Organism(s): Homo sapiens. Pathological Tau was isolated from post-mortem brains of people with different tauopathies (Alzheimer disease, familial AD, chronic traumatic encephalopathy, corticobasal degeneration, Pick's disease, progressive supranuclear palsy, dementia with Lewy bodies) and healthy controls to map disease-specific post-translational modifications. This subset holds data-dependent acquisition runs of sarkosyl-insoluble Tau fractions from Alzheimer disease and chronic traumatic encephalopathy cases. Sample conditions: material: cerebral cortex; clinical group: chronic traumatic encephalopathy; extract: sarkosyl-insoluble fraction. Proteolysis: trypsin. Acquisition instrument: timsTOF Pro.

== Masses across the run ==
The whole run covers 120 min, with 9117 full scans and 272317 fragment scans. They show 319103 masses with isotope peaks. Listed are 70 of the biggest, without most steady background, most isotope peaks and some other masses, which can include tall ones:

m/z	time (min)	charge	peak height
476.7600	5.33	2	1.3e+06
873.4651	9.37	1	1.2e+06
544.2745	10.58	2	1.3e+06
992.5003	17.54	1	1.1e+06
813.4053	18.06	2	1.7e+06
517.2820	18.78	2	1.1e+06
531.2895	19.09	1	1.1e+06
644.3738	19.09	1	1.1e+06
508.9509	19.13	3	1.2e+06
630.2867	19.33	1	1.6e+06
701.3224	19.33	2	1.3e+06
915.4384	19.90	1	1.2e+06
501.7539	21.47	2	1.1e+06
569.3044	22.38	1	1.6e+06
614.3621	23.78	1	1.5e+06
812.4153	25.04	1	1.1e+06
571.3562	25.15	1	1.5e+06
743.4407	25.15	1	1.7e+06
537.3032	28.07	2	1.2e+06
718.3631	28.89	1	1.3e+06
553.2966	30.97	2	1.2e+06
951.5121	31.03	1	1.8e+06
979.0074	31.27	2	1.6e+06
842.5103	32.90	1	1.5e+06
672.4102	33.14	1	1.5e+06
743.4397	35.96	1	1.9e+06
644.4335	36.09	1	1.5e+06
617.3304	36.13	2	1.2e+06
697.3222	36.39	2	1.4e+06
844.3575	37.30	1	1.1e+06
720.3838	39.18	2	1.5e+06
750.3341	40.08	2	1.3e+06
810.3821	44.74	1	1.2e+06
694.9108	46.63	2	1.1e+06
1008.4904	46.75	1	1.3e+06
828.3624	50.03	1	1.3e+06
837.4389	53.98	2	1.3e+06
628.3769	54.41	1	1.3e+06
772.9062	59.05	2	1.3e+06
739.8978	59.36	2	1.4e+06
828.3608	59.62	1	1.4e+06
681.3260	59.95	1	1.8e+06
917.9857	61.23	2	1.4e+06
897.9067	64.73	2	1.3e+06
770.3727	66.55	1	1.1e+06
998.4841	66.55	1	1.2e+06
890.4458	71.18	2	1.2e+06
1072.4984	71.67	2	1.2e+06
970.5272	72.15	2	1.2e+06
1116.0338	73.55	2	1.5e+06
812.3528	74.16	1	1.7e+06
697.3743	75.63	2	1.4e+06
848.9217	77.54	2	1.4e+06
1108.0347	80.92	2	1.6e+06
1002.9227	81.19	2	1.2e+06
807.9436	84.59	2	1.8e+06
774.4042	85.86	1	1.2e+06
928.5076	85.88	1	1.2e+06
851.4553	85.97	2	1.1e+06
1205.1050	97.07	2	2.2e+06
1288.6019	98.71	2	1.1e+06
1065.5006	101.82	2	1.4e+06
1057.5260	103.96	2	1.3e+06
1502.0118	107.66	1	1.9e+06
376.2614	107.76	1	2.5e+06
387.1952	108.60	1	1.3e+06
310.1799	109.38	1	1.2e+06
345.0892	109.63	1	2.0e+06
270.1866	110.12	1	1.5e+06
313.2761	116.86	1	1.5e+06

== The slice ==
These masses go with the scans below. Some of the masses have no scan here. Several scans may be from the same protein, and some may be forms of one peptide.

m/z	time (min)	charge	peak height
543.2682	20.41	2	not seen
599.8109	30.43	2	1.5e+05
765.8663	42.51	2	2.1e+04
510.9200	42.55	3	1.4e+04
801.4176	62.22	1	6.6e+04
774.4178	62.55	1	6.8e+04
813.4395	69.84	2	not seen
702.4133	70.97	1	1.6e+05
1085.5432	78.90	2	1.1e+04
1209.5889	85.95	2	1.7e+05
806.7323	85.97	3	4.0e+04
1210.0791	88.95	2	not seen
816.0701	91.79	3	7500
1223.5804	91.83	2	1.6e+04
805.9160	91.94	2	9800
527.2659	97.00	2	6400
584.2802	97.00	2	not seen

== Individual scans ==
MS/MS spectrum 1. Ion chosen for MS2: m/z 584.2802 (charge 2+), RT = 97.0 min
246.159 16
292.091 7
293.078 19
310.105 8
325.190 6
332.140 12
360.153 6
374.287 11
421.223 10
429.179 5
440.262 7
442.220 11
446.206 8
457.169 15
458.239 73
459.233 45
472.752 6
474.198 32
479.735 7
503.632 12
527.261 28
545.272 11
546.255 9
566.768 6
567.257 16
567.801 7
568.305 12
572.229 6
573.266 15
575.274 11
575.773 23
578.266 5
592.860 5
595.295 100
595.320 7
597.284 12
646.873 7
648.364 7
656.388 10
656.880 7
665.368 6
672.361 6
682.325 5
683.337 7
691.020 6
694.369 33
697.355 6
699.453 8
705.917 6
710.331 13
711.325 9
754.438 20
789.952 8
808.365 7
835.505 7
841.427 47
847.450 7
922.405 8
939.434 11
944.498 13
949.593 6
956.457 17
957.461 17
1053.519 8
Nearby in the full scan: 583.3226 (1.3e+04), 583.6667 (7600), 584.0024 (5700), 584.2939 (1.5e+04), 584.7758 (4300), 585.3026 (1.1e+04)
Interpretation: NPDFVHPDAR, probability 0.99
Fragment ions:
mz,ion
246.159,y2
458.239,y4
595.295,y5
694.369,y6
841.427,y7
421.223,y7++
956.457,y8
1053.519,y9
527.261,y9++
474.198,b4
573.266,b5
710.331,b6
922.405,b8
578.266,y5-NH3
939.434,y8-NH3
310.105,b3-NH3
457.169,b4-NH3
446.206,a4
545.272,a5
575.274,parent-H2O++
575.773,parent-NH3++
360.153,int. PDF
957.461,y8 13C

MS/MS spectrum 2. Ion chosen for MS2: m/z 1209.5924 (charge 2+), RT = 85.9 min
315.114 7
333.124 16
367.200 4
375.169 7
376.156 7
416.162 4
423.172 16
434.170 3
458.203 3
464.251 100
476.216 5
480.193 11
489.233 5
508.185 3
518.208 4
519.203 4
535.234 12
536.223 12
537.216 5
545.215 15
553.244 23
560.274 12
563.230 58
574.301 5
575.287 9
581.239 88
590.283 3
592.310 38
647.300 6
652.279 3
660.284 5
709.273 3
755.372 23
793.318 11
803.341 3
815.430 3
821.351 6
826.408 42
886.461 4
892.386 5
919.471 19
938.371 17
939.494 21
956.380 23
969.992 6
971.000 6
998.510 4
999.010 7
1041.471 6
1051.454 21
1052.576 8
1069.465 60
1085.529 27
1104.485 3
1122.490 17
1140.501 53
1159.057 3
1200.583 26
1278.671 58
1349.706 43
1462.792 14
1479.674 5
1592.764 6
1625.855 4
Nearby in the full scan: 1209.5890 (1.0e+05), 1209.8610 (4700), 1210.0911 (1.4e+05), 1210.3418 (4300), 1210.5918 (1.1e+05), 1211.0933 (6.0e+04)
Interpretation: TFC(+71.04)GTPDYIAPEIIAYQPYGK, probability 0.99
Fragment ions:
mz,ion
367.200,y3
464.251,y4
592.310,y5
755.372,y6
826.408,y7
939.494,y8
1052.576,y9
1278.671,y11
1349.706,y12
1462.792,y13
1625.855,y14
919.471,y16++
969.992,y17++
998.510,y18++
1085.529,y19++
1159.057,y20++
423.172,b3
480.193,b4
581.239,b5
793.318,b7
956.380,b8
1069.465,b9
1140.501,b10
1479.674,b13
1592.764,b14
575.287,y5-NH3
563.230,b5-H2O
660.284,b6-H2O
938.371,b8-H2O
1051.454,b9-H2O
1122.490,b10-H2O
553.244,a5
1041.471,a9
1200.583,parent-H2O++
315.114,int. C(+71.04)GT-H2O
333.124,int. C(+71.04)GT
489.233,int. PDYI
560.274,int. PDYIA
999.010,y18++ 13C

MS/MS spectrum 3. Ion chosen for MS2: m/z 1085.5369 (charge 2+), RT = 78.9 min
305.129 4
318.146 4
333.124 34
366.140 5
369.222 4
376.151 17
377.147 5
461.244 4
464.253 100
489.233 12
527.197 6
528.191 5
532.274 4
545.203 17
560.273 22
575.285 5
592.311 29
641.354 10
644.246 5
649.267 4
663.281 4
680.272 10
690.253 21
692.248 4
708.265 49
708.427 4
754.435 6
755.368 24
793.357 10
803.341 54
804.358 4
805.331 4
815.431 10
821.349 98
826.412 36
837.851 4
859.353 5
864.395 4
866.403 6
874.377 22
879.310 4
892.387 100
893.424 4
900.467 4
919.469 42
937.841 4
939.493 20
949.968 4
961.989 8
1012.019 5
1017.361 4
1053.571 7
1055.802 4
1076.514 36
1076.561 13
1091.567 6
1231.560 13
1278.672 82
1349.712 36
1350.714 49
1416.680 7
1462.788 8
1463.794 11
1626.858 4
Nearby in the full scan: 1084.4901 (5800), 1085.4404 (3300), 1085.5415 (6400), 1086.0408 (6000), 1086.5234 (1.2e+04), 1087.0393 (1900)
Against scan 2, this peptide measures about 248.11 Da lighter. Shared peaks include that scan's y5, y6, y7, y8, y11, y12, y13 and y16++. Moved by the same mass: scan 2's b5 to 333.124 (b3 here), b7 to 545.203 (b5 here), b8 to 708.265 (b6 here), b9 to 821.349 (b7 here), b10 to 892.387 (b8 here).
Interpretation: C(+71.04)GTPDYIAPEIIAYQPYGK, probability 0.99
Fragment ions:
mz,ion
464.253,y4
592.311,y5
755.368,y6
826.412,y7
939.493,y8
1278.672,y11
1349.712,y12
1462.788,y13
919.469,y16++
333.124,b3
545.203,b5
708.265,b6
821.349,b7
892.387,b8
1231.560,b11
575.285,y5-NH3
527.197,b5-H2O
690.253,b6-H2O
803.341,b7-H2O
874.377,b8-H2O
305.129,a3
680.272,a6
793.357,a7
864.395,a8
1076.514,parent-H2O++
318.146,int. PYG
376.151,int. PDY
489.233,int. PDYI
560.273,int. PDYIA
1350.714,y12 13C
1463.794,y13 13C

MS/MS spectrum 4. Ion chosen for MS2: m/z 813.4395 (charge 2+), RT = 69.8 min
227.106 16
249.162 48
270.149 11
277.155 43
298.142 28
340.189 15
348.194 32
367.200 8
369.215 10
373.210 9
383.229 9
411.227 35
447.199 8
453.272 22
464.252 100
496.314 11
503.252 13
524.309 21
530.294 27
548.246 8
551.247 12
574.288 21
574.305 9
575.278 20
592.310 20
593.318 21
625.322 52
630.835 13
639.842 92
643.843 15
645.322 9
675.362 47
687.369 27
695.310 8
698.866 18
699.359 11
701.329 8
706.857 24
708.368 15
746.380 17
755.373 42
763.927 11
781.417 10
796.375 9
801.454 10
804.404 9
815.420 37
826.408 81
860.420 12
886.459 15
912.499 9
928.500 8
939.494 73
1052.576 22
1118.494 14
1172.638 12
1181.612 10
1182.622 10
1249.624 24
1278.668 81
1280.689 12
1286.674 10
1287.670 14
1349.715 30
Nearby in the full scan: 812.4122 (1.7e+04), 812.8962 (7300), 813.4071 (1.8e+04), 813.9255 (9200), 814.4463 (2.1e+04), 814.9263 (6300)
Compared with scan 3, the neutral mass is about 544.19 Da lighter. Recurring here: scan 3's y4, y5, y6, y7, y8, y11 and y12. Moved by the same mass: scan 3's b7 to 277.155 (b2 here), b8 to 348.194 (b3 here), b11 to 687.369 (b6 here).
Interpretation: YIAPEIIAYQPYGK, probability 0.99
Fragment ions:
mz,ion
367.200,y3
464.252,y4
592.310,y5
755.373,y6
826.408,y7
939.494,y8
1052.576,y9
1181.612,y10
1278.668,y11
639.842,y11++
1349.715,y12
675.362,y12++
277.155,b2
348.194,b3
574.288,b5
687.369,b6
575.278,y5-NH3
630.835,y11-H2O++
249.162,a2
298.142,int. APE
340.189,int. PEI
411.227,int. IAPE
453.272,int. PEII
524.309,int. PEIIA
1182.622,y10 13C

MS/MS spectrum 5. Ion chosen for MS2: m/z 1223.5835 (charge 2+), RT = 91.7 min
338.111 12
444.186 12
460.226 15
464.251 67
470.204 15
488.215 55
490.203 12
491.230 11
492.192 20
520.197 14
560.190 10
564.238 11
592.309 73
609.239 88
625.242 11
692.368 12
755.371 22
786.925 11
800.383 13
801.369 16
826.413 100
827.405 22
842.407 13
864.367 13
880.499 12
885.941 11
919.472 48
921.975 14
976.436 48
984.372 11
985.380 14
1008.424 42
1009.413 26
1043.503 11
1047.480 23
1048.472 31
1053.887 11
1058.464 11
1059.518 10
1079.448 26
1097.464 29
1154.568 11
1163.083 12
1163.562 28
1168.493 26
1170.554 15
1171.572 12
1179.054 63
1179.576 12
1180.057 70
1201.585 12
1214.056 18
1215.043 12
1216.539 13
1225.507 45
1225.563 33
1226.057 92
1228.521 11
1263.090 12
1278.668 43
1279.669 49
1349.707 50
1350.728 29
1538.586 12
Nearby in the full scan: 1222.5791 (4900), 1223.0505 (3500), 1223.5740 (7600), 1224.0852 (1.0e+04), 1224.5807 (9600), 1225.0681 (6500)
Interpretation: (+27.99)-TFC(+71.04)GTPDYIAPEIIAYQPYGK, probability 0.25; else TFC(+71.04)GT(+27.99)PDYIAPEIIAYQPYGK, probability 0.05; else T(+27.99)FC(+71.04)GTPDYIAPEIIAYQPYGK, probability 0.05
Fragment ions for the leading candidate:
mz,ion
464.251,y4
592.309,y5
755.371,y6
826.413,y7
1278.668,y11
1349.707,y12
919.472,y16++
609.239,b5
984.372,b8
1097.464,b9
1168.493,b10
1079.448,b9-H2O
1279.669,y11 13C

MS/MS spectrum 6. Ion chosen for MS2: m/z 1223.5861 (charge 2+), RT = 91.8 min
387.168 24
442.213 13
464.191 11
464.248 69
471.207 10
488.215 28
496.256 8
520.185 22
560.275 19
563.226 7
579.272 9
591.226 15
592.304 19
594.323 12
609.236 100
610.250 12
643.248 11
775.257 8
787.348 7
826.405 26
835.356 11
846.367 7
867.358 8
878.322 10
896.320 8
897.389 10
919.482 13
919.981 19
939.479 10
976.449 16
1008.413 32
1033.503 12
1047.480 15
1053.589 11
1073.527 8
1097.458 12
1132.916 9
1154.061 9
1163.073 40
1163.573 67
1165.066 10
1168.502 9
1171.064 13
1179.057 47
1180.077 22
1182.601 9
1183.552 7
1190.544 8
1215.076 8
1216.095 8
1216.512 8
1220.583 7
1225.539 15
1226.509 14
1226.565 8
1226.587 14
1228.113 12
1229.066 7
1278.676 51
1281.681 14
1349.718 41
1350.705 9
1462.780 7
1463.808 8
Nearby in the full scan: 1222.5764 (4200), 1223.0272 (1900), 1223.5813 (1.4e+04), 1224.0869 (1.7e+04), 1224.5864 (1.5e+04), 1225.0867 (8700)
Interpretation: (+27.99)-TFC(+71.04)GTPDYIAPEIIAYQPYGK, probability 0.35
Fragment ions:
mz,ion
464.248,y4
592.304,y5
826.405,y7
939.479,y8
1278.676,y11
1349.718,y12
1462.780,y13
919.482,y16++
609.236,b5
1097.458,b9
1168.502,b10
591.226,b5-H2O
1215.076,parent-NH3++
919.981,y16++ 13C

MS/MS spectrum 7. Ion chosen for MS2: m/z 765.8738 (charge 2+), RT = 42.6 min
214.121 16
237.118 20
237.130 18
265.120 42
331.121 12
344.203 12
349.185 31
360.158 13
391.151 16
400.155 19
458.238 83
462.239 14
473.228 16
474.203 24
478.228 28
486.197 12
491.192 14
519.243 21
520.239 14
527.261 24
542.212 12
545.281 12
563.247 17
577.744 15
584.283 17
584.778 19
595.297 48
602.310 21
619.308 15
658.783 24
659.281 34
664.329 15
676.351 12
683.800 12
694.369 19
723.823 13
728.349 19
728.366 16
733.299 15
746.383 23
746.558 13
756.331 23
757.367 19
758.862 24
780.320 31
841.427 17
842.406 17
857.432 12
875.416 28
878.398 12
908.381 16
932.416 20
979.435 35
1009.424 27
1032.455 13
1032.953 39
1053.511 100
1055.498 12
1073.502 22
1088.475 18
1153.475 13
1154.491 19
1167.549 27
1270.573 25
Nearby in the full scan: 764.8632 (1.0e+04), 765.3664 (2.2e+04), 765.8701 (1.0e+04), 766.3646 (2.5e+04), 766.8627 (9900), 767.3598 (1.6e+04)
Compared with scan 1, the neutral mass is about 363.19 Da heavier. The peaks in common include scan 1's y4, y5, y6, y7, y9 and y9++. Moved by the same mass: scan 1's b6 to 1073.502 (b9 here).
Interpretation: TYVNPDFVHPDAR, probability 0.99
Fragment ions:
mz,ion
458.238,y4
595.297,y5
694.369,y6
841.427,y7
1053.511,y9
527.261,y9++
1167.549,y10
584.283,y10++
265.120,b2
478.228,b4
1073.502,b9
676.351,y6-H2O
1055.498,b9-H2O
757.367,parent-NH3++
360.158,int. PDF
474.203,int. NPDF

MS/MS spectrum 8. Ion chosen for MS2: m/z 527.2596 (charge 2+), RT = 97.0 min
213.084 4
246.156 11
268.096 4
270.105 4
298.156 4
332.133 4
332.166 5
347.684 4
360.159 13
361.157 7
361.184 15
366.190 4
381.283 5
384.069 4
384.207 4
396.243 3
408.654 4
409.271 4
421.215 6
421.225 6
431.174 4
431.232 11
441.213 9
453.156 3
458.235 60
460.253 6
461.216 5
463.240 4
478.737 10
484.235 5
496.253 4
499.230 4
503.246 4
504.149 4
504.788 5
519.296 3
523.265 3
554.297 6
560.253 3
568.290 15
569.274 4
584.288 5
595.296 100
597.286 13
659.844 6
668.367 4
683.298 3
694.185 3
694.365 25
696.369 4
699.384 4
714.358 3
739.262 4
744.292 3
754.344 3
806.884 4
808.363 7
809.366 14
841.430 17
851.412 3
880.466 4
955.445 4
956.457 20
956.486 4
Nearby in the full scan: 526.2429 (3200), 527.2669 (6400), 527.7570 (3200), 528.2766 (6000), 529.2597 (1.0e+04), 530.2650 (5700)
Relative to scan 1, this peptide measures about 114.04 Da lighter. Shared peaks include that scan's y2, y4, y5, y6, y7, y7++ and y8. Moved by the same mass: that scan's b4 to 360.159 (b3 here), b8 to 808.363 (b7 here).
Interpretation: PDFVHPDAR, probability 0.99
Fragment ions:
mz,ion
246.156,y2
361.184,y3
458.235,y4
595.296,y5
298.156,y5++
694.365,y6
347.684,y6++
841.430,y7
421.215,y7++
956.457,y8
478.737,y8++
213.084,b2
360.159,b3
808.363,b7
441.213,b4-H2O
332.166,a3
499.230,int. DFVH

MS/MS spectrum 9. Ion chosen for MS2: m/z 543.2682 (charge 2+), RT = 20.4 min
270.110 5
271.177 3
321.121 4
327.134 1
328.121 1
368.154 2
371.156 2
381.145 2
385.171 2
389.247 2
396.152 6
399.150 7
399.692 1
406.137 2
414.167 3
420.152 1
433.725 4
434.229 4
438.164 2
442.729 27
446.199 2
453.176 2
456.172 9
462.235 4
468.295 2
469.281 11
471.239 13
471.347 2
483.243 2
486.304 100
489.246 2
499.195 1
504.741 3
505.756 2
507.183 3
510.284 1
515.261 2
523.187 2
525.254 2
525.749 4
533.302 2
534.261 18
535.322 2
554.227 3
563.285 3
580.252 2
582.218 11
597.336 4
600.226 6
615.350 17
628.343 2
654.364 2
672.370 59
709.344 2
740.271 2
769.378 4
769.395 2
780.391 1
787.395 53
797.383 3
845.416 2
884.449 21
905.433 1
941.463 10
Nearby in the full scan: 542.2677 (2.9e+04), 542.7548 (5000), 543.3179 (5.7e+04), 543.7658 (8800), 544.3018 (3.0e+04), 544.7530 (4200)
Interpretation: GSGPDGEPTIR, probability 0.99
Fragment ions:
mz,ion
389.247,y3
486.304,y4
615.350,y5
672.370,y6
787.395,y7
884.449,y8
442.729,y8++
941.463,y9
471.239,y9++
414.167,b5
600.226,b7
271.177,y2-NH3
468.295,y4-H2O
469.281,y4-NH3
597.336,y5-H2O
654.364,y6-H2O
769.378,y7-H2O
433.725,y8-H2O++
462.235,y9-H2O++
505.756,y10-H2O++
396.152,b5-H2O
453.176,b6-H2O
582.218,b7-H2O
534.261,parent-H2O++
270.110,int. GPD
385.171,int. GEPT
399.150,int. PDGE
434.229,y8-H2O++ 13C

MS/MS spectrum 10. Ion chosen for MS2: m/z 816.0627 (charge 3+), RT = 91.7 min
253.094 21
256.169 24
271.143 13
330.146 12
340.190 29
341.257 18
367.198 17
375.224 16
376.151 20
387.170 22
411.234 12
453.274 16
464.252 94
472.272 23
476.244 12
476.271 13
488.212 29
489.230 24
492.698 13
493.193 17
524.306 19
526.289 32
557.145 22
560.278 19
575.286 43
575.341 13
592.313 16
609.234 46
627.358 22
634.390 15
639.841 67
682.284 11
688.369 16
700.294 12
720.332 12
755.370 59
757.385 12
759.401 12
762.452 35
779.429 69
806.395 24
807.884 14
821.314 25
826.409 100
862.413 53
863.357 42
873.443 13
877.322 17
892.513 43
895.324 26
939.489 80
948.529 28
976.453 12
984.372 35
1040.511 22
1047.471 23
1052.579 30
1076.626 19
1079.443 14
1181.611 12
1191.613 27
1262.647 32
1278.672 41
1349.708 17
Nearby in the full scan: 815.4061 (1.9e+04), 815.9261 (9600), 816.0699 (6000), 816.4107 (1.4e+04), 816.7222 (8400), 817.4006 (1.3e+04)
Compared with scan 2, this peptide measures about 28.00 Da heavier. Shared peaks include that scan's y4, y5, y6, y7, y8, y9, y11 and y12. Moved by the same mass: that scan's b5 to 609.234, b7 to 821.314, b8 to 984.372.
Interpretation: (+27.99)-TFC(+71.04)GTPDYIAPEIIAYQPYGK, probability 0.75; else T(+27.99)FC(+71.04)GTPDYIAPEIIAYQPYGK, probability 0.05
Fragment ions for the leading candidate:
mz,ion
367.198,y3
464.252,y4
592.313,y5
755.370,y6
826.409,y7
939.489,y8
1052.579,y9
1181.611,y10
1278.672,y11
639.841,y11++
1349.708,y12
609.234,b5
821.314,b7
984.372,b8
575.286,y5-NH3
1079.443,b9-H2O
376.151,int. PDY
453.274,int. PEII
524.306,int. PEIIA

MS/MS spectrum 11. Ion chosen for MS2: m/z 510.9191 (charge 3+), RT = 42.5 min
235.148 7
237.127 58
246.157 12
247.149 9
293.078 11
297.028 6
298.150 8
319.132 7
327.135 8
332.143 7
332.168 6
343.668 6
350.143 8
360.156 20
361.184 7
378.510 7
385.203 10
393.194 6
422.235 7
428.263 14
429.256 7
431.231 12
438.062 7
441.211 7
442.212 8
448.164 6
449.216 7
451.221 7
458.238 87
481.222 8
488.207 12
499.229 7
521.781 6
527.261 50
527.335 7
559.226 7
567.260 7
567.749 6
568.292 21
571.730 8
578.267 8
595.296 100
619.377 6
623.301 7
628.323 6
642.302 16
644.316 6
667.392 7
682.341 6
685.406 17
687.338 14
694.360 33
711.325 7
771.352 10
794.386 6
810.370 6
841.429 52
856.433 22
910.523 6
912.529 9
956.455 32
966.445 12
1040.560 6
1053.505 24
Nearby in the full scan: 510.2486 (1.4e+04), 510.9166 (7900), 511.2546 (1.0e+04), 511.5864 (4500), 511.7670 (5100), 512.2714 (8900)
The same neutral mass as scan 7, in a different charge state and at about the same time. The peaks in common include that scan's y4, y5, y6, y7, y9 and y9++.
Interpretation: TYVNPDFVHPDAR, probability 0.99
Fragment ions:
mz,ion
246.157,y2
361.184,y3
458.238,y4
595.296,y5
298.150,y5++
694.360,y6
841.429,y7
956.455,y8
1053.505,y9
527.261,y9++
441.211,y4-NH3
578.267,y5-NH3
237.127,a2
350.143,int. HPD
360.156,int. PDF
449.216,int. VHPD
499.229,int. DFVH

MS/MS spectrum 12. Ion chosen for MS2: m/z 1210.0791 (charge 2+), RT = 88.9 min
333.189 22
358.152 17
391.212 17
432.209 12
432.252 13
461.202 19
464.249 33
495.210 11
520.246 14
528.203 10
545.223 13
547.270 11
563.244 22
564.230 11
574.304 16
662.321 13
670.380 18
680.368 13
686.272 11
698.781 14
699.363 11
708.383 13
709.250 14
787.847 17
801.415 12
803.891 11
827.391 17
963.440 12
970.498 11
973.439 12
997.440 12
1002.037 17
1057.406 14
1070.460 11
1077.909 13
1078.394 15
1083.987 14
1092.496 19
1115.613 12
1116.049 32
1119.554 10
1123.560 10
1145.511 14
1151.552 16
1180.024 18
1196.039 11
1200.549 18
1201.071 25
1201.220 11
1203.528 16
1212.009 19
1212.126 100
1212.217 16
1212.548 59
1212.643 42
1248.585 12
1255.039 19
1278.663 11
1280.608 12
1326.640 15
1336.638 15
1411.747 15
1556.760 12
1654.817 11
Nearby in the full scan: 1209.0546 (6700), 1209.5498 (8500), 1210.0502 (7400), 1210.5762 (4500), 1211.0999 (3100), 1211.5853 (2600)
Interpretation: unassigned

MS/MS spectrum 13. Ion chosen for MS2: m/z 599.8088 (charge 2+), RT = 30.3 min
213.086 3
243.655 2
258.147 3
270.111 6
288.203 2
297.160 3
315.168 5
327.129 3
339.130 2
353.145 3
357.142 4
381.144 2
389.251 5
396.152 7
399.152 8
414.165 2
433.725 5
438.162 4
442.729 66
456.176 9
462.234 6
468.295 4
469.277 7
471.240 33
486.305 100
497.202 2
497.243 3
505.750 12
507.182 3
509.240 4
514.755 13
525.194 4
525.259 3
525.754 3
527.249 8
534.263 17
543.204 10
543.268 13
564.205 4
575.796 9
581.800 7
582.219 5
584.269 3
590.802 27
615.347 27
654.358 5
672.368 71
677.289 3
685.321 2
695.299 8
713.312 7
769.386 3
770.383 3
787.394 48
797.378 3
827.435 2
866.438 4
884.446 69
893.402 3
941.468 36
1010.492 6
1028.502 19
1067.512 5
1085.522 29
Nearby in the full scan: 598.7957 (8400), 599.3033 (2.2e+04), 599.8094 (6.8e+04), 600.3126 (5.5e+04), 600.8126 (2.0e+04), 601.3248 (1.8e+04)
Against scan 9, the neutral mass is about 113.08 Da heavier. Recurring here: scan 9's y4, y5, y6, y7, y8, y8++, y9 and y9++. Moved by the same mass: scan 9's b5 to 527.249 (b6 here), b7 to 713.312 (b8 here).
Interpretation: LGSGPDGEPTIR, probability 0.99
Fragment ions:
mz,ion
288.203,y2
389.251,y3
486.305,y4
615.347,y5
672.368,y6
787.394,y7
884.446,y8
442.729,y8++
941.468,y9
471.240,y9++
1028.502,y10
514.755,y10++
1085.522,y11
543.268,y11++
258.147,b3
315.168,b4
527.249,b6
584.269,b7
713.312,b8
468.295,y4-H2O
469.277,y4-NH3
654.358,y6-H2O
769.386,y7-H2O
866.438,y8-H2O
433.725,y8-H2O++
462.234,y9-H2O++
1010.492,y10-H2O
505.750,y10-H2O++
1067.512,y11-H2O
534.263,y11-H2O++
297.160,b4-H2O
509.240,b6-H2O
695.299,b8-H2O
893.402,b10-H2O
685.321,a8
590.802,parent-H2O++
213.086,int. PD
270.111,int. GPD
327.129,int. GPDG
357.142,int. SGPD
399.152,int. PDGE

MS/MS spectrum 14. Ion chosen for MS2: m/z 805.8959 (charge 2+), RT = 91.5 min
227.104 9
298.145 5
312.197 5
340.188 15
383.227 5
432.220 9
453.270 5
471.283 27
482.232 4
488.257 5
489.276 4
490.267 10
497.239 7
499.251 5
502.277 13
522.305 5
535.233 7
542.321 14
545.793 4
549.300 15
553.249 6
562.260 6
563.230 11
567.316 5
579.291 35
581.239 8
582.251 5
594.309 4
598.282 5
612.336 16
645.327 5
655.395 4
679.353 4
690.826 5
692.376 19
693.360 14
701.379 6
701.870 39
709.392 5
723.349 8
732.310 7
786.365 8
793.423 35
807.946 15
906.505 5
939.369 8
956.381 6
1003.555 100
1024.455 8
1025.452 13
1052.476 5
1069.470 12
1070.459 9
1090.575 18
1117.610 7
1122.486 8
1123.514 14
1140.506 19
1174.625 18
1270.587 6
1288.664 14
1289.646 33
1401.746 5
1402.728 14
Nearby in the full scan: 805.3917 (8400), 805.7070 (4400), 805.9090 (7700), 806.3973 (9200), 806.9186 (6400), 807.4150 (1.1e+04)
Compared with scan 2, this peptide measures about 807.39 Da lighter. Recurring here: scan 2's b5, b8, b9 and b10. Moved by the same mass: scan 2's y11 to 471.283 (y4 here), y12 to 542.321 (y5 here).
Interpretation: TFC(+71.04)GTPDYIAPEII, probability 0.75; else TFC(+71.04)GTPDYIAPEIL, probability 0.15
Fragment ions for the leading candidate:
mz,ion
471.283,y4
542.321,y5
581.239,b5
956.381,b8
1069.470,b9
1140.506,b10
453.270,y4-H2O
563.230,b5-H2O
1122.486,b10-H2O
553.249,a5

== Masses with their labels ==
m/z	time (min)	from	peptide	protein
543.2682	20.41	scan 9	GSGPDGEPTIR	PRKCG
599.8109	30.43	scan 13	LGSGPDGEPTIR	PRKCG
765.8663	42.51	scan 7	TYVNPDFVHPDAR	PRKCG
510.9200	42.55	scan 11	TYVNPDFVHPDAR	PRKCG
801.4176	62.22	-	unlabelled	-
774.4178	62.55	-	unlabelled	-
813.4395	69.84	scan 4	YIAPEIIAYQPYGK	PRKCG (or a close relative)
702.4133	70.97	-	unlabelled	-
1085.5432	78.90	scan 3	C(+71.04)GTPDYIAPEIIAYQPYGK	PRKCG (or a close relative)
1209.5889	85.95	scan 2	TFC(+71.04)GTPDYIAPEIIAYQPYGK	PRKCG (or a close relative)
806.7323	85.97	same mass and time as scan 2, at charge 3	TFC(+71.04)GTPDYIAPEIIAYQPYGK	PRKCG (or a close relative)
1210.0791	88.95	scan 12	unlabelled	-
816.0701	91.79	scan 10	(+27.99)-TFC(+71.04)GTPDYIAPEIIAYQPYGK (uncertain)	PRKCG (or a close relative), if the peptide is right
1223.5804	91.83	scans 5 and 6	(+27.99)-TFC(+71.04)GTPDYIAPEIIAYQPYGK (only a guess)	PRKCG (or a close relative), if the peptide is right
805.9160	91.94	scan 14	TFC(+71.04)GTPDYIAPEII (I or L uncertain)	PRKCG (or a close relative)
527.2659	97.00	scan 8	PDFVHPDAR	PRKCG
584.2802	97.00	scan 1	NPDFVHPDAR	PRKCG

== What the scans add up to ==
- Scans 1, 2, 3, 4, 7, 8, 9, 11, 13 and 14: 9 peptides of Protein kinase C gamma type (PRKCG, P05129). These scans cover residues 514-534, 598-609 and 674-686 of its 697 residues. 4 of the peptides could also come from a close relative. Scans 5, 6 and 10 may belong here too.